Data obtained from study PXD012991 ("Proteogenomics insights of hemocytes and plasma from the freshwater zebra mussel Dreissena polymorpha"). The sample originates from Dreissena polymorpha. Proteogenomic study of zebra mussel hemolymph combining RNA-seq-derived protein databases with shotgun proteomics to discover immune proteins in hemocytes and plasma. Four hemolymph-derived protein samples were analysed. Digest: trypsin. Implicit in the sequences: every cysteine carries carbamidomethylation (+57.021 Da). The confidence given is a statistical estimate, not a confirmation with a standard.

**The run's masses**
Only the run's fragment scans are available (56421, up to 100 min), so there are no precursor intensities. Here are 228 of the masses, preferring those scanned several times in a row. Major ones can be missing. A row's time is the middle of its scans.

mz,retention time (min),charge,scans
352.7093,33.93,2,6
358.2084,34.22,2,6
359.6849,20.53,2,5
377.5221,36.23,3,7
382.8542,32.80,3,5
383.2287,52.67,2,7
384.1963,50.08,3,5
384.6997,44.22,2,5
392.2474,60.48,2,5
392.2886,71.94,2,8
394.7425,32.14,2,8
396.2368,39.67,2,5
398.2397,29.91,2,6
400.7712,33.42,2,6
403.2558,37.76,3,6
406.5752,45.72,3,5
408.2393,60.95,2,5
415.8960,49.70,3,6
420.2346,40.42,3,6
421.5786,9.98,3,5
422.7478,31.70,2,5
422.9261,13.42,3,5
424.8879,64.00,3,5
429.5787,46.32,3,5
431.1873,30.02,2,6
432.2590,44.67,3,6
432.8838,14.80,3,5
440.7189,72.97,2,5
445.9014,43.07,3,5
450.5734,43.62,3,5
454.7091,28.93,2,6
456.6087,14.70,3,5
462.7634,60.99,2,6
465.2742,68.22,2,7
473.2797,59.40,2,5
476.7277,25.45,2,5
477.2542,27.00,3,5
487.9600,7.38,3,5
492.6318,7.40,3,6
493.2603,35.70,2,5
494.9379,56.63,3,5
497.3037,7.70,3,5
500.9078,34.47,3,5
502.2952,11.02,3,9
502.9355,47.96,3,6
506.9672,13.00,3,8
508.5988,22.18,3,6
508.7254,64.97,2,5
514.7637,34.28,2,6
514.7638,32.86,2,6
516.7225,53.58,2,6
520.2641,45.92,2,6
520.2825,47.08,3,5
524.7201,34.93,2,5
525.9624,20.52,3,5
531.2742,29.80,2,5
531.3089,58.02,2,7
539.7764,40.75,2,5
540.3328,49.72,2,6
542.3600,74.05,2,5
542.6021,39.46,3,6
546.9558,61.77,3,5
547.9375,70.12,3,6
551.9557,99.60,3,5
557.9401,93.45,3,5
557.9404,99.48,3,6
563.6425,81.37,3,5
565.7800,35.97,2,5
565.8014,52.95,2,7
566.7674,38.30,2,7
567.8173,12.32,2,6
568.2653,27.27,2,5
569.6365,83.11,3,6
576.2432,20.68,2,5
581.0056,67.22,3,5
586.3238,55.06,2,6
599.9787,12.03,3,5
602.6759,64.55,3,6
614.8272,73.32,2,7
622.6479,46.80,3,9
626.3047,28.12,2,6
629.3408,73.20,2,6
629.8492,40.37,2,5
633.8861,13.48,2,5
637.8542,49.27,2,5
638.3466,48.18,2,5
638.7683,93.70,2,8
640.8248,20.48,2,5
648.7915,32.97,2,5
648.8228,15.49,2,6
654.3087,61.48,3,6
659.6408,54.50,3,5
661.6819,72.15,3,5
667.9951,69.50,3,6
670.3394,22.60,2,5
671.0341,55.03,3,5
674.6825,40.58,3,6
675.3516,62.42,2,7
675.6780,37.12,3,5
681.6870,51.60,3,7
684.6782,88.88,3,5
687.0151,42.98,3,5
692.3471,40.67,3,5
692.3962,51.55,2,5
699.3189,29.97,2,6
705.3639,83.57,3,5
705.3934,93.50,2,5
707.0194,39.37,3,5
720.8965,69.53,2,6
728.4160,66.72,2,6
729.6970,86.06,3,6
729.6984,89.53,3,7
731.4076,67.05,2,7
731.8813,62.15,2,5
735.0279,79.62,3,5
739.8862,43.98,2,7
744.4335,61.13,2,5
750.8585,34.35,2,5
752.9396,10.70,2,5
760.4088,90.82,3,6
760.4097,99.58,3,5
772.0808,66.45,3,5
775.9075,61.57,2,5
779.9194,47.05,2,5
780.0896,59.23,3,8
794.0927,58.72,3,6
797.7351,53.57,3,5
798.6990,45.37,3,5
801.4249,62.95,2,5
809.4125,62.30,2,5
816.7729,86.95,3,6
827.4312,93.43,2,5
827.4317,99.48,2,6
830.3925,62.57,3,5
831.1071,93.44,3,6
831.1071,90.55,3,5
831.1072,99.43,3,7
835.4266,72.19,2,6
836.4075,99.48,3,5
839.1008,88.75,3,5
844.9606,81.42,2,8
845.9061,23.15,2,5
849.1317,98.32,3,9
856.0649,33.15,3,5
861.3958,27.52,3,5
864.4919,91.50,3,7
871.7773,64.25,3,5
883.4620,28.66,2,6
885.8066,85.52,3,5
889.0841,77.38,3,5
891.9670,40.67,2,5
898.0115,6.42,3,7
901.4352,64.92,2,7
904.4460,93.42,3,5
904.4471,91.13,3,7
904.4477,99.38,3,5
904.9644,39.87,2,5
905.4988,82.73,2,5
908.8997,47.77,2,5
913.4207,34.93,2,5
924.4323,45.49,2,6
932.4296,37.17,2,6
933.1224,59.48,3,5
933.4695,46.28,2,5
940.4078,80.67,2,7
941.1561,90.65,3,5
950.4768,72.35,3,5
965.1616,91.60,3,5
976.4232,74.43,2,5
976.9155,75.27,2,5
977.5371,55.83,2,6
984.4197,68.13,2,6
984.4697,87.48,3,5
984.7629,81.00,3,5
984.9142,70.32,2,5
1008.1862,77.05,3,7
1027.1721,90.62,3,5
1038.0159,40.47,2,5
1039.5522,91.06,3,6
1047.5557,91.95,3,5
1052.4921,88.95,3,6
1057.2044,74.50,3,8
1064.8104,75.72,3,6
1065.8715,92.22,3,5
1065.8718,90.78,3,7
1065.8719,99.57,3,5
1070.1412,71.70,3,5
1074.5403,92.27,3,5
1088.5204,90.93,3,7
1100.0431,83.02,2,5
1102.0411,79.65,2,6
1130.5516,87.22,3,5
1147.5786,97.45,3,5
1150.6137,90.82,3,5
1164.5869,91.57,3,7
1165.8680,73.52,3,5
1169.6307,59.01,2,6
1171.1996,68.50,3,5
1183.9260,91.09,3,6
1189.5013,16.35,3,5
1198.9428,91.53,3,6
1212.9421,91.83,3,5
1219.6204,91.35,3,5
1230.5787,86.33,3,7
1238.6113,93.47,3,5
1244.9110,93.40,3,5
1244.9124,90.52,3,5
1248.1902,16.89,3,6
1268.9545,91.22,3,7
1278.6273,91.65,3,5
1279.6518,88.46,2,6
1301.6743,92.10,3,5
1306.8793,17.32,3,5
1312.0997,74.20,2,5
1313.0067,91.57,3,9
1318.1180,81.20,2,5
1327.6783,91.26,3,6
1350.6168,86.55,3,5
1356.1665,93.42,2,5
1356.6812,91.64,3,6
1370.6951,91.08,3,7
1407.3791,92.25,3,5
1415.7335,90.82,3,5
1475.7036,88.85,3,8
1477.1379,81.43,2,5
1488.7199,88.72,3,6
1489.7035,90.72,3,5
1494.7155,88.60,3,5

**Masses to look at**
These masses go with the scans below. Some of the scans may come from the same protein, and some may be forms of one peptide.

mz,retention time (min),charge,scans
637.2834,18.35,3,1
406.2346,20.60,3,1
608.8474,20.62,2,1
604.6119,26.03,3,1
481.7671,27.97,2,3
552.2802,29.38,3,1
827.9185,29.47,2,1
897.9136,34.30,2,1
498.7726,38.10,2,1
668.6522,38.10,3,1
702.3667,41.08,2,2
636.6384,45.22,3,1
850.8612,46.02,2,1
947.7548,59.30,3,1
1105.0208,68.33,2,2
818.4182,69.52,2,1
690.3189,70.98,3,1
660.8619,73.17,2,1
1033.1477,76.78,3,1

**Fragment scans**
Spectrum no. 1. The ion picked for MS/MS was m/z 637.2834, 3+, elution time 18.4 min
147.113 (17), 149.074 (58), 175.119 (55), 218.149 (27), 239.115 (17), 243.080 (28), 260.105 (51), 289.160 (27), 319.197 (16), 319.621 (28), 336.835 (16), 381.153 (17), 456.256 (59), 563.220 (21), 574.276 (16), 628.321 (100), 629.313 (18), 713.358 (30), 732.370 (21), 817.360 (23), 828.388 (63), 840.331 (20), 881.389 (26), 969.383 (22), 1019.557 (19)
Fragment ions: y1 at 147.113, y2 at 218.149, y3 at 319.197, y4 at 456.256, y6 at 713.358, y7 at 828.388, b2 at 260.105, b7 at 840.331, b8 at 969.383, y14-NH3^2 at 817.360, y15-NH3^2 at 881.389, b2-NH3 at 243.080, int HT at 239.115, int QDH at 381.153
Peptide call: MQQDHAEELDQEHTAK
Match confidence: 99%
Other possibilities: -
From: Myosin motor domain-containing protein (DPMN_000729, A0A9D4MHX9)

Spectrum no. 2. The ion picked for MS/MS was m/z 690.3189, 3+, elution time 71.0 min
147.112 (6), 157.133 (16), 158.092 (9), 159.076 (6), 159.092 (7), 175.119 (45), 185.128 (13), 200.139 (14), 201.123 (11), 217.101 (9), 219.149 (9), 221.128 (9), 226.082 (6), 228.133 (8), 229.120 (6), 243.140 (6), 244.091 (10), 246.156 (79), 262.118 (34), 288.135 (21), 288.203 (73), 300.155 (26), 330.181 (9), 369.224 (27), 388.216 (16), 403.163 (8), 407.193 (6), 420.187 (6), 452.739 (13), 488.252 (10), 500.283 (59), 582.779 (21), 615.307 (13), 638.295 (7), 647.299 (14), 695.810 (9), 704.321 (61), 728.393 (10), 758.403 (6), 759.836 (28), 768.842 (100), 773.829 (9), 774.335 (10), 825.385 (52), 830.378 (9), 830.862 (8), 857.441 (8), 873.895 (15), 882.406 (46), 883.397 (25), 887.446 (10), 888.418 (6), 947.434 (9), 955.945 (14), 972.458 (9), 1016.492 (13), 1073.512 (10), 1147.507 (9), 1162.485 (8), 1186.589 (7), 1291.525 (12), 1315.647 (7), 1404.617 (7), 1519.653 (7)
Fragment ions: no ion series assigned
Peptide call: no reliable match

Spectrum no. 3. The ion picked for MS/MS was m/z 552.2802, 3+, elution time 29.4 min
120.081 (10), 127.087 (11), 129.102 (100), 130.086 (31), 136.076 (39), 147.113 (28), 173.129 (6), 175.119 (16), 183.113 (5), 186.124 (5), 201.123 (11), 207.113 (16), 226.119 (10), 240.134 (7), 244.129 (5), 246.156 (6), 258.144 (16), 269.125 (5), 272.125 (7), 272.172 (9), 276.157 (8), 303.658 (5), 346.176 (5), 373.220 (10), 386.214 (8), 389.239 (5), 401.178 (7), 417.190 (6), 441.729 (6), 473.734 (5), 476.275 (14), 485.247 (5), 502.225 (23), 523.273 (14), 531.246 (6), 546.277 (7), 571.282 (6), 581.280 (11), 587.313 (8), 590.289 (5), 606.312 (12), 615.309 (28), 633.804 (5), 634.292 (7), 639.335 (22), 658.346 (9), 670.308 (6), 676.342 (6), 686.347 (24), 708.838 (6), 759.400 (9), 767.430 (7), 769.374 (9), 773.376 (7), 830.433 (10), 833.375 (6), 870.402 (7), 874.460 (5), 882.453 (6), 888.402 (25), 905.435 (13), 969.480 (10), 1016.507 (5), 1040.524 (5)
Fragment ions: y1 at 147.113, y2 at 276.157, y3 at 389.239, y4 at 476.275, y5 at 639.335, y6 at 767.430, y7 at 882.453, y7^2 at 441.729, y8 at 969.480, y8^2 at 485.247, y9 at 1040.524, b3 at 401.178, b4 at 502.225, b5 at 615.309, b6 at 686.347, b7 at 773.376, b8 at 888.402, b9 at 1016.507, b10^2 at 590.289, b11^2 at 633.804, y1-H2O at 129.102, y1-NH3 at 130.086, y2-H2O at 258.144, y12-H2O^2 at 676.342, b2-NH3 at 269.125, b8-H2O at 870.402, b10-H2O^2 at 581.280, a5 at 587.313, p-H2O^3 at 546.277, int SL-CO at 173.129, int SL-H2O at 183.113, int SL at 201.123, int DK at 244.129, imm. Y at 136.076
Peptide call: ERDTLASDKYSLEK
Match confidence: 99%
Other possibilities: -
From: Myosin motor domain-containing protein (DPMN_000729, A0A9D4MHX9)

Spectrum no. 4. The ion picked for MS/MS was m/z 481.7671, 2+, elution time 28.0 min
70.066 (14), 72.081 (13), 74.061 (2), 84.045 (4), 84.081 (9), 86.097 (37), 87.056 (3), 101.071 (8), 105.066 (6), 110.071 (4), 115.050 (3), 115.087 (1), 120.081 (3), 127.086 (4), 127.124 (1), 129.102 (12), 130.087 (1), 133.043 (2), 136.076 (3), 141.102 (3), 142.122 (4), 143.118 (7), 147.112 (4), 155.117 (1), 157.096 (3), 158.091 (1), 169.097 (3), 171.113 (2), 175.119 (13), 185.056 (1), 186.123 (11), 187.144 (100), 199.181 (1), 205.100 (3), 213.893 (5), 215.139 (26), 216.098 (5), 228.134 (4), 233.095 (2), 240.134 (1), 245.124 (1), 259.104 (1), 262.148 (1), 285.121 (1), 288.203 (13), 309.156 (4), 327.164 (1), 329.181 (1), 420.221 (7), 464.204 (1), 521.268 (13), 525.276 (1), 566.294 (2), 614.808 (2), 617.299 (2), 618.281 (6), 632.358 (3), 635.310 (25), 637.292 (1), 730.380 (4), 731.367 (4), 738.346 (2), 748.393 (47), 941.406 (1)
Fragment ions: y1 at 175.119, y2 at 262.148, y4 at 420.221, y5 at 521.268, y6 at 635.310, y7 at 748.393, b2 at 215.139, y1-NH3 at 158.091, y2-NH3 at 245.124, y6-H2O at 617.299, y6-NH3 at 618.281, y6-H2O^2 at 309.156, y7-H2O at 730.380, y7-NH3 at 731.367, a1 at 74.061, a2 at 187.144, int NT at 216.098, int LN at 228.134, int LNT at 329.181, imm. L/I at 86.097, imm. N at 87.056
Peptide call: TILNTSASR
Match confidence: 99%
Other possibilities: -
From: Myosin motor domain-containing protein (DPMN_000729, A0A9D4MHX9)

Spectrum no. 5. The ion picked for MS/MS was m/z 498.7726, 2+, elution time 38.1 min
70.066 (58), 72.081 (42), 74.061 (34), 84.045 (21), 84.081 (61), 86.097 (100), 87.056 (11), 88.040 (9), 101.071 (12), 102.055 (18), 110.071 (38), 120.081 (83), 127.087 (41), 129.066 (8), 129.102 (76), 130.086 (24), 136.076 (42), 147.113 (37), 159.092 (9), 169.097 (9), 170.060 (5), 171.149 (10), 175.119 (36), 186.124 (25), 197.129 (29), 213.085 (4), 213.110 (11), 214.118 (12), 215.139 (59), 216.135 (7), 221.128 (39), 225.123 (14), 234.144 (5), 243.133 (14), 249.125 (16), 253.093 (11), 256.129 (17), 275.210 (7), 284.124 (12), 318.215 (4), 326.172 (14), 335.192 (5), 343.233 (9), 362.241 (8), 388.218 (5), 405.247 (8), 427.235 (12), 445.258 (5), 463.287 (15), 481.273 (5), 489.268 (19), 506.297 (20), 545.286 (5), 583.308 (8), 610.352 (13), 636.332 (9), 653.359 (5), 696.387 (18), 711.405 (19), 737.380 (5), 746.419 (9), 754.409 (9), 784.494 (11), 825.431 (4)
Fragment ions: y1 at 147.113, y2 at 318.215, y3 at 405.247, y4 at 506.297, y5 at 653.359, y6 at 754.409, b2 at 243.133, y1-H2O at 129.102, y1-NH3 at 130.086, y3-NH3 at 388.218, y4-NH3 at 489.268, y5-NH3 at 636.332, y6-NH3 at 737.380, b2-H2O at 225.123, b3-H2O at 326.172, a1 at 102.055, a2 at 215.139, imm. T at 74.061, imm. E-H2O at 84.045, imm. K-NH3 at 84.081, imm. L/I at 86.097, imm. F at 120.081
Peptide call: ELTFTSK(carb)K
Match confidence: 90%
Other possibilities: -
From: Myosin motor domain-containing protein (DPMN_000729, A0A9D4MHX9)

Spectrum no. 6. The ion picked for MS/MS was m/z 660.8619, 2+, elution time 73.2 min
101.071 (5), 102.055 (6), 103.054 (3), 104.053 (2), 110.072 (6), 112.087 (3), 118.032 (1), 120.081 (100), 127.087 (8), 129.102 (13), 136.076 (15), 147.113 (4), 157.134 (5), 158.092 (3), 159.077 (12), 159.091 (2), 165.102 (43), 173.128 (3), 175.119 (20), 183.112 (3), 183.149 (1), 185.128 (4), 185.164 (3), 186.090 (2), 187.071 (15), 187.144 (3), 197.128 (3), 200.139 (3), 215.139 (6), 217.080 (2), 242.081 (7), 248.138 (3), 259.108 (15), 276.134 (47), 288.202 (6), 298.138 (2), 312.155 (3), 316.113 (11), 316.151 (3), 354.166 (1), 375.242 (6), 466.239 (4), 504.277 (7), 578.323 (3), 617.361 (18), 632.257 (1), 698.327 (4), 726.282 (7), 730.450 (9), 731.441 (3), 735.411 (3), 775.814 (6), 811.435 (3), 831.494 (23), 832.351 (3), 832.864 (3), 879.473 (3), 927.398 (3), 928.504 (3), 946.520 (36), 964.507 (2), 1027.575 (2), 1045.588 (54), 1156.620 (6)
Fragment ions: y1 at 175.119, y4 at 504.277, y5 at 617.361, y6 at 730.450, y7 at 831.494, y8 at 946.520, y9 at 1045.588, b2 at 276.134, y1-NH3 at 158.092, y8-H2O at 928.504, y9-H2O at 1027.575, y10-NH3 at 1156.620, y10-H2O^2 at 578.323, b2-NH3 at 259.108, a2 at 248.138, int TI-CO at 187.144, int TI-H2O at 197.128, int TI at 215.139, int DT at 217.080, int VDT-H2O at 298.138, int VDT at 316.151, imm. Q at 101.071, imm. E at 102.055, imm. R-NH3 at 112.087, imm. F at 120.081
Peptide call: FQVDTIIETVR
Match confidence: 99%
Other possibilities: -
From: Myosin motor domain-containing protein (DPMN_000729, A0A9D4MHX9)

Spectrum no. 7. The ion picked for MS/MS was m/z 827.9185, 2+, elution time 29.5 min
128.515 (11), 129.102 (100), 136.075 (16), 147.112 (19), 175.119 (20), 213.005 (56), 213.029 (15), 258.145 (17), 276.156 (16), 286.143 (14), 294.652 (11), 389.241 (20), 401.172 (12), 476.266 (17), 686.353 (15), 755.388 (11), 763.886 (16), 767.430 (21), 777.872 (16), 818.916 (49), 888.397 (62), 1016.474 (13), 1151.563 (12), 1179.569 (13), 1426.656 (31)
Same neutral mass as scan 3, in a different charge state and at about the same time. The peaks in common include scan 3's b3, b6, b8, y1, y2, y3, y4 and y6.
Fragment ions: y1 at 147.112, y2 at 276.156, y3 at 389.241, y4 at 476.266, y6 at 767.430, b3 at 401.172, b6 at 686.353, b8 at 888.397, b10 at 1179.569, y1-H2O at 129.102, y2-H2O at 258.145, a10 at 1151.563, p-H2O^2 at 818.916, imm. Y at 136.075
Peptide call: ERDTLASDKYSLEK
Match confidence: 99%
Other possibilities: -
From: Myosin motor domain-containing protein (DPMN_000729, A0A9D4MHX9)

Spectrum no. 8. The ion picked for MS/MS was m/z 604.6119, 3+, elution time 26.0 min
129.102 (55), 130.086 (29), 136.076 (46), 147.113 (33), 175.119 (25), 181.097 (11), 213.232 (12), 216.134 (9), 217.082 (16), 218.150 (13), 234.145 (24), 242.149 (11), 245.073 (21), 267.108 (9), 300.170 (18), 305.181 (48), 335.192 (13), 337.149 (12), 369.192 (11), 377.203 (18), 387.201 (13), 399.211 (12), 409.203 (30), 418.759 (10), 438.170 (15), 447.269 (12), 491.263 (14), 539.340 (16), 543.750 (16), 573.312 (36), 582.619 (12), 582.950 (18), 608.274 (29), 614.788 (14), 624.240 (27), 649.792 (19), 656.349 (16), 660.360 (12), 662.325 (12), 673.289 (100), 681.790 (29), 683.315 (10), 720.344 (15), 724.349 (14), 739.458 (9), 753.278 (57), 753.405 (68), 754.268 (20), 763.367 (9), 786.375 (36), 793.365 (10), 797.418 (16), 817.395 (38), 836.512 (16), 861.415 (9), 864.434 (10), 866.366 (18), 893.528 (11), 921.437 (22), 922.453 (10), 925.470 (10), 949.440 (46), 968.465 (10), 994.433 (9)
Fragment ions: y6 at 573.312, y7 at 720.344, y8 at 817.395, y8^2 at 409.203, b4 at 438.170, b6 at 624.240, b7 at 753.278, b8 at 866.366, b9 at 994.433, y7-CH4SO at 656.349, y8-CH4SO at 753.405, y8-CH4SO^2 at 377.203
Peptide call: HGQDGEELQPM(ox)GGGQRV via the M+1 peak
Match confidence: 90%
Other possibilities: -
From: Major facilitator superfamily (MFS) profile domain-containing protein (DPMN_092020, A0A9D4R0J4)

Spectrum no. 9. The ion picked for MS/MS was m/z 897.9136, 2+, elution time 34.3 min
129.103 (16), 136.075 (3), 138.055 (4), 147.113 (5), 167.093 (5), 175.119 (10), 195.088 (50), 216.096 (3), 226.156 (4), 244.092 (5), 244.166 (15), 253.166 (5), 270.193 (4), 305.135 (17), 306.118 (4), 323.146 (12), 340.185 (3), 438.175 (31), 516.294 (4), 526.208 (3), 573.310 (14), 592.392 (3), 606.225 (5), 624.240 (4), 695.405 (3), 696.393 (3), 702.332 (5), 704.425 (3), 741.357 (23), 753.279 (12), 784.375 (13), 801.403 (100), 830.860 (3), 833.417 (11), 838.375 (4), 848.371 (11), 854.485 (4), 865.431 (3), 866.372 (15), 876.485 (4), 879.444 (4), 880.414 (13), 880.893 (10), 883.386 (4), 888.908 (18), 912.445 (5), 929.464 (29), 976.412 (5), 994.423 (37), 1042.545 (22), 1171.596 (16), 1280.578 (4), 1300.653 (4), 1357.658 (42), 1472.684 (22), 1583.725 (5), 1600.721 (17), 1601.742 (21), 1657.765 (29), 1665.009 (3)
Fragment ions: y5 at 516.294, y6 at 573.310, y8 at 801.403, y9 at 929.464, y10 at 1042.545, y11 at 1171.596, y12 at 1300.653, y13 at 1357.658, y14 at 1472.684, y15 at 1600.721, y16 at 1657.765, b2 at 195.088, b3 at 323.146, b4 at 438.175, b6 at 624.240, b7 at 753.279, b8 at 866.372, b9 at 994.423, y8-NH3 at 784.375, y9-NH3 at 912.445, y15-NH3 at 1583.725, b3-H2O at 305.135, b3-NH3 at 306.118, b6-H2O at 606.225, b9-H2O at 976.412, b16-NH3^2 at 830.860, a2 at 167.093, a8 at 838.375, p-H2O^2 at 888.908, int QD-CO at 216.096, int QD at 244.092
Peptide call: HGQDGEELQPMGGGQRV
Match confidence: 99%
Other possibilities: -
From: Major facilitator superfamily (MFS) profile domain-containing protein (DPMN_092020, A0A9D4R0J4)

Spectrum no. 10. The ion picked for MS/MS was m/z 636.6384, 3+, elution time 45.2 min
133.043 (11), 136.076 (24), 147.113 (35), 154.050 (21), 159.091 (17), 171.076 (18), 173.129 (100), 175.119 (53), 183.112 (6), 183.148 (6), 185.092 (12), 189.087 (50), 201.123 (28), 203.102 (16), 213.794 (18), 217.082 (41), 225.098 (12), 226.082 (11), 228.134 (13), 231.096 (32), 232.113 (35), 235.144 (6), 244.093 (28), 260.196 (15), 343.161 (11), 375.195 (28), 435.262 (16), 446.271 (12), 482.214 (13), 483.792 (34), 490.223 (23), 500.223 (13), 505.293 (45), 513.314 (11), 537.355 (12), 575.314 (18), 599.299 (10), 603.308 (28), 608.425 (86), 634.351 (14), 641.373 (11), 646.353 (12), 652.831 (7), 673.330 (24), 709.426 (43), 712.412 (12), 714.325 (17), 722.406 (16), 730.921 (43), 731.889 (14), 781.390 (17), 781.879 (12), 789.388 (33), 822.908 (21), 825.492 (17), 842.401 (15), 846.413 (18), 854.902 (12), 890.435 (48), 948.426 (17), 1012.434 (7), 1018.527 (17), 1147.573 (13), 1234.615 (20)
Fragment ions: y1 at 175.119, y3 at 375.195, y4 at 490.223, y5 at 603.308, y6 at 789.388, y7 at 890.435, y8 at 1018.527, y9 at 1147.573, y10 at 1234.615, y14^2 at 846.413, b2 at 217.082, a2 at 189.087, imm. W at 159.091
Peptide call: SETEVQSEKTWLDAER
Match confidence: 99%
Other possibilities: -
From: Myosin motor domain-containing protein (DPMN_000729, A0A9D4MHX9)

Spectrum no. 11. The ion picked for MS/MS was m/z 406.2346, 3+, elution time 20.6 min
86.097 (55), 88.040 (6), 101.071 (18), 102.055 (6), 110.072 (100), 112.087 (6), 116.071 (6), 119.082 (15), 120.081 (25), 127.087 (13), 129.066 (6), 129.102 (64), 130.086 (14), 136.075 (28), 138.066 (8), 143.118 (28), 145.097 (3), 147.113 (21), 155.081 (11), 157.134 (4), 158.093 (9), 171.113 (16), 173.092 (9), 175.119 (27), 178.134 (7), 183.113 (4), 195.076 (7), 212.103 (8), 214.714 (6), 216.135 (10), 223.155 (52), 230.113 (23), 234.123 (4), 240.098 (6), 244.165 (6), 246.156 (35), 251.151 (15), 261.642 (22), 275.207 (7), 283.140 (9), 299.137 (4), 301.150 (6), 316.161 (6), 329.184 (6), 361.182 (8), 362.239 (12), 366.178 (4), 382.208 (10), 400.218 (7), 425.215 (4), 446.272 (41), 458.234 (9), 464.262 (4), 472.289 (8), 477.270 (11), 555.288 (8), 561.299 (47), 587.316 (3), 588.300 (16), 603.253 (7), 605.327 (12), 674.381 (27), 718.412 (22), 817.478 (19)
Fragment ions: y1 at 147.113, y2 at 275.207, y3 at 362.239, y4 at 477.270, y5 at 605.327, y6 at 718.412, y7 at 817.478, b2 at 171.113, b4 at 400.218, y1-H2O at 129.102, y1-NH3 at 130.086, y5-H2O at 587.316, y5-NH3 at 588.300, y8-H2O^2 at 464.262, b4-H2O at 382.208, a2 at 143.118, a3 at 244.165, int ATQ-H2O at 283.140, int ATQ at 301.150, int TQV at 329.184, imm. L/I at 86.097, imm. D at 88.040, imm. Q at 101.071
Peptide call: VATQVLQDSKK
Match confidence: 99%
Other possibilities: -
From: Myosin motor domain-containing protein (DPMN_000729, A0A9D4MHX9)

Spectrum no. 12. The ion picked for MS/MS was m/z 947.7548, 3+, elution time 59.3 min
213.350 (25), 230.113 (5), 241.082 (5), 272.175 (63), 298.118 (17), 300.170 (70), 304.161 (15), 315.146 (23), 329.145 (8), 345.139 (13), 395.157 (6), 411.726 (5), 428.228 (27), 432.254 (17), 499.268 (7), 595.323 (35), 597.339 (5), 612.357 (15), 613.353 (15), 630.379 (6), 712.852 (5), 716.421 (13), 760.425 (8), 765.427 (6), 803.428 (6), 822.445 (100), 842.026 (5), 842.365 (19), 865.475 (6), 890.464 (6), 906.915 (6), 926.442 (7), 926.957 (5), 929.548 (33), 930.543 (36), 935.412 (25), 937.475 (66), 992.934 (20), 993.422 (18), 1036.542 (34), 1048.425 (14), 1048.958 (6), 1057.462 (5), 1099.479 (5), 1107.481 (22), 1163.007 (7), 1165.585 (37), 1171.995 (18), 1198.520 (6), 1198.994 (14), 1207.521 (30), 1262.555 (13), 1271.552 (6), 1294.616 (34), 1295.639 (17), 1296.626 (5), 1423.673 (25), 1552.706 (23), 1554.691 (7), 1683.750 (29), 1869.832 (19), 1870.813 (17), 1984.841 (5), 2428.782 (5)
Fragment ions: y2 at 304.161, y3 at 432.254, y4 at 595.323, y6 at 765.427, y7 at 822.445, y7^2 at 411.726, y8 at 937.475, y9 at 1036.542, y10 at 1165.585, y11 at 1294.616, y12 at 1423.673, y13 at 1552.706, y14 at 1683.750, y14^2 at 842.365, y15^2 at 906.915, y16 at 1869.832, y16^2 at 935.412, y17 at 1984.841, y17^2 at 992.934, y19^2 at 1107.481, y20^2 at 1171.995, y21^2 at 1207.521, y22^2 at 1271.552, b2 at 300.170, b3 at 428.228, b4 at 499.268, y18-NH3^2 at 1048.425, y20-H2O^2 at 1163.007, y21-H2O^2 at 1198.520, y21-NH3^2 at 1198.994, y22-H2O^2 at 1262.555, a2 at 272.175, int TQ at 230.113, int WQ at 315.146, int QAE at 329.145, int TQD at 345.139
Peptide call: LWQAETQDGEMEEEEVDGGIYKER
Match confidence: 99%
Other possibilities: -
From: Myosin motor domain-containing protein (DPMN_000729, A0A9D4MHX9)

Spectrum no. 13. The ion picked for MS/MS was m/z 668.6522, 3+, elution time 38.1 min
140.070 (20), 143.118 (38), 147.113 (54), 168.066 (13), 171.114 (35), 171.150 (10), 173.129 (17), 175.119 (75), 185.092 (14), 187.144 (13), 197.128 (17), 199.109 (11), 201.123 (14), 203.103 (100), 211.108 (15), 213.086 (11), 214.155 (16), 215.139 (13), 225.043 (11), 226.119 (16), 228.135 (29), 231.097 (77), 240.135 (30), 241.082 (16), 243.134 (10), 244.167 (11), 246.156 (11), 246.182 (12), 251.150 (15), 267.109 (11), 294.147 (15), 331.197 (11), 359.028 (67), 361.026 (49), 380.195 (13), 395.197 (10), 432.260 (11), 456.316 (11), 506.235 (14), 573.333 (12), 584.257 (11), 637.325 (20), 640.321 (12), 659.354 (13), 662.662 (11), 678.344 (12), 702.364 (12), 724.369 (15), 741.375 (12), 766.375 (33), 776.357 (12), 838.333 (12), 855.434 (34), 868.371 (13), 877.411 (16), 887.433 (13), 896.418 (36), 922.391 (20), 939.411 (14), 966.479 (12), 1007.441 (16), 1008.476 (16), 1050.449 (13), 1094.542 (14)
Fragment ions: y1 at 147.113, y2 at 294.147, y3 at 395.197, y5 at 637.325, y6 at 766.375, y8 at 1008.476, y14^2 at 887.433, b2 at 231.097, b7 at 868.371, y3-CH4SO at 331.197, y4-H2O at 506.235, y6-CH4SO at 702.364, y14-CH4SO^2 at 855.434, b2-H2O at 213.086, b5-H2O at 584.257, a2 at 203.103, p-H2O^3 at 662.662, int ELH at 380.195
Peptide call: TEEELHEKELELETM(ox)K
Match confidence: 99%
Other possibilities: -
From: Myosin motor domain-containing protein (DPMN_000729, A0A9D4MHX9)

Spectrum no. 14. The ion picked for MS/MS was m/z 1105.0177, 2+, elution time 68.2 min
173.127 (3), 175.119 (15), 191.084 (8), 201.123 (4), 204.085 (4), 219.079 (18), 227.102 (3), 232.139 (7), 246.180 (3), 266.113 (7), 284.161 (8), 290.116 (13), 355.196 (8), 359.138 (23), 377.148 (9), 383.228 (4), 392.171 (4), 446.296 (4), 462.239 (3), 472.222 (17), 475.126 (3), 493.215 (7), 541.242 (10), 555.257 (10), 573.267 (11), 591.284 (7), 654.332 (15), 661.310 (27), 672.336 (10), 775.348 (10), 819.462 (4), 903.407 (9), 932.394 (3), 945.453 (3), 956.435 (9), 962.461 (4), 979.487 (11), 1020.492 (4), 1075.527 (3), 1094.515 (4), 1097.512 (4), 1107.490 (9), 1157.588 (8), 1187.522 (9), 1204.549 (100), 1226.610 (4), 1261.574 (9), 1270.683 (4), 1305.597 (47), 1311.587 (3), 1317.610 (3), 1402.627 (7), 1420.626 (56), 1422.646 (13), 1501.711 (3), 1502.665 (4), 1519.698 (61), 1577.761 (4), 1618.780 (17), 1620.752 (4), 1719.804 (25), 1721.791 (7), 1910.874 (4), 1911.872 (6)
Fragment ions: y1 at 175.119, y2 at 232.139, y3 at 392.171, y4 at 493.215, y6 at 661.310, y7 at 775.348, y8 at 903.407, y10 at 1107.490, y11 at 1204.549, y12 at 1305.597, y13 at 1420.626, y14 at 1519.698, y16 at 1719.804, b2 at 219.079, b3 at 290.116, b4 at 377.148, b6 at 591.284, y11-NH3 at 1187.522, y13-H2O at 1402.627, y14-NH3 at 1502.665, b4-H2O at 359.138, b5-H2O at 472.222, b6-H2O at 573.267, b7-H2O at 672.336, a2 at 191.084, int SI-CO at 173.127, int SI at 201.123
Peptide call: SMASITVVDTPGFQNPATCGR
Match confidence: 99%
Other possibilities: -
From: Myosin motor domain-containing protein (DPMN_000729, A0A9D4MHX9)

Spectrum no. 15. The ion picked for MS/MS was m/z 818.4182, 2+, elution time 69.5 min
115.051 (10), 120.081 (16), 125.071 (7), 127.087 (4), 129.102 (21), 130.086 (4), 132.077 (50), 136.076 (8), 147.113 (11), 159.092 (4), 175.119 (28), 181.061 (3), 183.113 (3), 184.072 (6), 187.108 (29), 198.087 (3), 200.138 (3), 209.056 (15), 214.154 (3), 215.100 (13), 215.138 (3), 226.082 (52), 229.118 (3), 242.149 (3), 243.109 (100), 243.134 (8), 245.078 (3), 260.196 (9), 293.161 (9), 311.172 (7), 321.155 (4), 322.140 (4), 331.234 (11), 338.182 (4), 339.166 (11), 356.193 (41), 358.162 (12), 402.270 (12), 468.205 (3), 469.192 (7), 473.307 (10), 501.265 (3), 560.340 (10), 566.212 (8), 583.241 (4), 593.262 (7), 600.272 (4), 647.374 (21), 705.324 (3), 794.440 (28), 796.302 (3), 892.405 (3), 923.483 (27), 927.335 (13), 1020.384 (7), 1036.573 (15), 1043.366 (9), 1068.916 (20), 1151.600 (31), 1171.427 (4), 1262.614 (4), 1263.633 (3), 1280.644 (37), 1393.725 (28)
Fragment ions: y1 at 147.113, y2 at 260.196, y3 at 331.234, y4 at 402.270, y5 at 473.307, y6 at 560.340, y7 at 647.374, y8 at 794.440, y9 at 923.483, y10 at 1036.573, y11 at 1151.600, y12 at 1280.644, y13 at 1393.725, b2 at 243.109, b3 at 356.193, y1-H2O at 129.102, y1-NH3 at 130.086, y12-H2O at 1262.614, b2-NH3 at 226.082, b3-H2O at 338.182, b3-NH3 at 339.166, b4-NH3 at 468.205, b5-NH3 at 583.241, int QL-CO at 214.154, int LE-CO at 215.138, int DL at 229.118, int QL at 242.149, int LE at 243.134, int ED at 245.078, int FSS at 322.140, int LED at 358.162, imm. F at 120.081
Peptide call: NQLEDLEFSSAAAIK
Match confidence: 99%
Other possibilities: -
From: Myosin motor domain-containing protein (DPMN_000729, A0A9D4MHX9)

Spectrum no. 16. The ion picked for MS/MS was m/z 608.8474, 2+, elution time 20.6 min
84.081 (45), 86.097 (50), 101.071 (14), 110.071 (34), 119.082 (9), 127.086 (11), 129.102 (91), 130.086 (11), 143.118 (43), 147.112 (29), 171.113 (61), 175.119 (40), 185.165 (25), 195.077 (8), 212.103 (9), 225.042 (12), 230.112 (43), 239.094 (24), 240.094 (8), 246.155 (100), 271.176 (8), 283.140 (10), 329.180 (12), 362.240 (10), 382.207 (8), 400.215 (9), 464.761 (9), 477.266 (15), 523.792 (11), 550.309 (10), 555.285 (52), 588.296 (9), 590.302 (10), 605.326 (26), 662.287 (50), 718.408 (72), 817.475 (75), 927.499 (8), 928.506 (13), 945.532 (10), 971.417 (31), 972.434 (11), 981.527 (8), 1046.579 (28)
Same neutral mass as scan 11, at another charge and at about the same time. Shared peaks include scan 11's b2, b4, y1, y3, y4, y5, y6 and y7.
Fragment ions: y1 at 147.112, y3 at 362.240, y4 at 477.266, y5 at 605.326, y6 at 718.408, y7 at 817.475, y8 at 945.532, y9 at 1046.579, y9^2 at 523.792, b2 at 171.113, b4 at 400.215, y1-H2O at 129.102, y1-NH3 at 130.086, y5-NH3 at 588.296, y8-NH3 at 928.506, y8-NH3^2 at 464.761, y10-H2O^2 at 550.309, b4-H2O at 382.207, a2 at 143.118, int TQ-H2O at 212.103, int TQ at 230.112, int TQV at 329.180, imm. K-NH3 at 84.081, imm. L/I at 86.097, imm. Q at 101.071
Peptide call: VATQVLQDSKK
Match confidence: 99%
Other possibilities: -
From: Myosin motor domain-containing protein (DPMN_000729, A0A9D4MHX9)

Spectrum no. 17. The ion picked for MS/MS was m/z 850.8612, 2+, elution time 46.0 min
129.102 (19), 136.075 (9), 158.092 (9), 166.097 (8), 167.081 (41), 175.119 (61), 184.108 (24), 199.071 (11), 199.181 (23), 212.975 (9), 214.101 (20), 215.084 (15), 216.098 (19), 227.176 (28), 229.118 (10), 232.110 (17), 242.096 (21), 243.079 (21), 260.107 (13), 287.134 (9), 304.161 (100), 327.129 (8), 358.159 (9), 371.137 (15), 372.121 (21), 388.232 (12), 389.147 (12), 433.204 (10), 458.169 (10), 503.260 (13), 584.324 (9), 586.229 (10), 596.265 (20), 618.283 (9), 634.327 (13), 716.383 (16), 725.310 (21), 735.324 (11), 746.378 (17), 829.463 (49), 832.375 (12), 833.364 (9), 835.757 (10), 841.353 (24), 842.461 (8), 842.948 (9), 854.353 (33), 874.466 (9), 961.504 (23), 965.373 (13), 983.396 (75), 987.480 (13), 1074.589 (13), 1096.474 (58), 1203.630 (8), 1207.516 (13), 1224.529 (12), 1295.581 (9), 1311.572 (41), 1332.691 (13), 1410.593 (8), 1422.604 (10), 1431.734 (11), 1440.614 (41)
Fragment ions: y1 at 175.119, y2 at 304.161, y3 at 433.204, y4 at 596.265, y5 at 725.310, y6 at 854.353, y7 at 983.396, y8 at 1096.474, y9 at 1224.529, y10 at 1311.572, y11 at 1440.614, b2 at 260.107, b3 at 389.147, y1-NH3 at 158.092, y2-NH3 at 287.134, y9-NH3 at 1207.516, y11-H2O at 1422.604, b2-H2O at 242.096, b2-NH3 at 243.079, b3-H2O at 371.137, b3-NH3 at 372.121, b4-H2O at 458.169, b5-H2O at 586.229, a2 at 232.110, p-H2O^2 at 841.353, int SQ at 216.098, imm. Y at 136.075
Peptide call: QMESQIEEEYEER via the M+1 peak
Match confidence: 99%
Other possibilities: -
From: Myosin motor domain-containing protein (DPMN_000729, A0A9D4MHX9)

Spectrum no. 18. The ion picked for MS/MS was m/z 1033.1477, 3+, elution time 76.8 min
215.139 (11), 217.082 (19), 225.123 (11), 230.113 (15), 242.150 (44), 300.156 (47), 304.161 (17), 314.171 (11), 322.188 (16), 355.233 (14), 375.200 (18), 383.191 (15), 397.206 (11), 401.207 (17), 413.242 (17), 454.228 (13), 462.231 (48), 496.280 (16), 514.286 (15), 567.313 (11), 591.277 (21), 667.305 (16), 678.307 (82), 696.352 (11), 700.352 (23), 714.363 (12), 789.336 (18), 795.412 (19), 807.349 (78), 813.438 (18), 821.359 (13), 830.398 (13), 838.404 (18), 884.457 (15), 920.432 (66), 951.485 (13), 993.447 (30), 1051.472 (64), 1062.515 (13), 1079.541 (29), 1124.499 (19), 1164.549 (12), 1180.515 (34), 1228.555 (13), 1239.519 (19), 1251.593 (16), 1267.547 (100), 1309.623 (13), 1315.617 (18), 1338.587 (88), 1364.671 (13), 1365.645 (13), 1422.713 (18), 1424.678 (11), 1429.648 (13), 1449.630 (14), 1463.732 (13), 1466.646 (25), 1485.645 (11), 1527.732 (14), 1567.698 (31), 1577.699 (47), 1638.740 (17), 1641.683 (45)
Fragment ions: y2 at 304.161, y3 at 375.200, y4 at 462.231, y5 at 591.277, y6 at 678.307, y7 at 807.349, y8 at 920.432, y9 at 1051.472, y10 at 1180.515, y11 at 1267.547, y12 at 1338.587, y13 at 1466.646, y14 at 1567.698, y15 at 1638.740, b3 at 300.156, b4 at 413.242, b5 at 514.286, b7 at 700.352, b8 at 813.438, y7-H2O at 789.336, y13-NH3 at 1449.630, b5-H2O at 496.280, b6-H2O at 567.313, int LT at 215.139, int SE at 217.082, int TQ at 230.113, int AEL at 314.171
Peptide call: VAELTADLAEENTTATQASEMLESESAER via the M+1 peak
Match confidence: 95%
Other possibilities: -
From: Myosin motor domain-containing protein (DPMN_000729, A0A9D4MHX9)

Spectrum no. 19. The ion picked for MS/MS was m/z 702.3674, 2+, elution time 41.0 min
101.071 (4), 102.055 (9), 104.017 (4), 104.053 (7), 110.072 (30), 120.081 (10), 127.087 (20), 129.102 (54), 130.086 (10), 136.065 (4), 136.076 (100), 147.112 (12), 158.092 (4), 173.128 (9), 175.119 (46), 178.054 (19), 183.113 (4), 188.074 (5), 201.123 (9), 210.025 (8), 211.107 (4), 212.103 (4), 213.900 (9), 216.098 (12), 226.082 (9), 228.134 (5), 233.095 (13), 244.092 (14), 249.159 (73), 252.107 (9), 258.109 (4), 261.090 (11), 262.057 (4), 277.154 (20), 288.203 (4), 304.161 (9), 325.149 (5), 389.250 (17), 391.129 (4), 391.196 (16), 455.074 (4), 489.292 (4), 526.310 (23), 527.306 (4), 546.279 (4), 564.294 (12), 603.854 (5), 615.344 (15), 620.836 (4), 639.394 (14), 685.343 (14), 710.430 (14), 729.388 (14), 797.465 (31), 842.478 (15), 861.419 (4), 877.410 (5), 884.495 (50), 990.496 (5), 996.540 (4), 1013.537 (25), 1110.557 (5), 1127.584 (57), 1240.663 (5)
Fragment ions: y1 at 175.119, y2 at 288.203, y3 at 389.250, y4 at 526.310, y5 at 639.394, y6 at 710.430, y7 at 797.465, y8 at 884.495, y9 at 1013.537, y10 at 1127.584, y10^2 at 564.294, y11 at 1240.663, y11^2 at 620.836, b2 at 277.154, b3 at 391.196, y1-NH3 at 158.092, y10-NH3 at 1110.557, a2 at 249.159, int NE-CO at 216.098, int NE-H2O at 226.082, int LN at 228.134, int NE at 244.092, imm. E at 102.055, imm. H at 110.072, imm. Y at 136.076
Peptide call: YLNESSALHTLR
Match confidence: 99%
Other possibilities: -
From: Myosin motor domain-containing protein (DPMN_000729, A0A9D4MHX9)

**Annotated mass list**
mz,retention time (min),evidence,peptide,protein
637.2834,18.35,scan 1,MQQDHAEELDQEHTAK,Myosin motor domain-containing protein (A0A9D4MHX9)
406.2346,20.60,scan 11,VATQVLQDSKK,Myosin motor domain-containing protein (A0A9D4MHX9)
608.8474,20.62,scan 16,VATQVLQDSKK,Myosin motor domain-containing protein (A0A9D4MHX9)
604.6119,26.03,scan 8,HGQDGEELQPM(ox)GGGQRV via the M+1 peak,Major facilitator superfamily (MFS) profile domain-containing protein (A0A9D4R0J4)
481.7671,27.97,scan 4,TILNTSASR,Myosin motor domain-containing protein (A0A9D4MHX9)
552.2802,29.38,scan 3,ERDTLASDKYSLEK,Myosin motor domain-containing protein (A0A9D4MHX9)
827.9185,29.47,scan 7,ERDTLASDKYSLEK,Myosin motor domain-containing protein (A0A9D4MHX9)
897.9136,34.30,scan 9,HGQDGEELQPMGGGQRV,Major facilitator superfamily (MFS) profile domain-containing protein (A0A9D4R0J4)
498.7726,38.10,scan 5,ELTFTSK(carb)K,Myosin motor domain-containing protein (A0A9D4MHX9)
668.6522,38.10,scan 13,TEEELHEKELELETM(ox)K,Myosin motor domain-containing protein (A0A9D4MHX9)
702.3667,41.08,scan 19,YLNESSALHTLR,Myosin motor domain-containing protein (A0A9D4MHX9)
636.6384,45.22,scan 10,SETEVQSEKTWLDAER,Myosin motor domain-containing protein (A0A9D4MHX9)
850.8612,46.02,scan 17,QMESQIEEEYEER via the M+1 peak,Myosin motor domain-containing protein (A0A9D4MHX9)
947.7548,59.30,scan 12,LWQAETQDGEMEEEEVDGGIYKER,Myosin motor domain-containing protein (A0A9D4MHX9)
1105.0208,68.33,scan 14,SMASITVVDTPGFQNPATCGR,Myosin motor domain-containing protein (A0A9D4MHX9)
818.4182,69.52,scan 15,NQLEDLEFSSAAAIK,Myosin motor domain-containing protein (A0A9D4MHX9)
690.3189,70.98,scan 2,unassigned,-
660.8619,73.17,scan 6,FQVDTIIETVR,Myosin motor domain-containing protein (A0A9D4MHX9)
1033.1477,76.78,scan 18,VAELTADLAEENTTATQASEMLESESAER via the M+1 peak,Myosin motor domain-containing protein (A0A9D4MHX9)

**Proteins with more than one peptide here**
- Scans 1, 3, 4, 5, 6, 7, 10, 11, 12, 13, 14, 15, 16, 17, 18 and 19: 14 peptides of Myosin motor domain-containing protein (DPMN_000729, A0A9D4MHX9). These scans cover residues 653-668, 732-743, 863-871, 1089-1109, 1267-1277, 1336-1346, 1544-1559, 1583-1611, 1644-1667, 1674-1697, 1780-1793, 1904-1916 and 1984-1998 of its 2023 residues.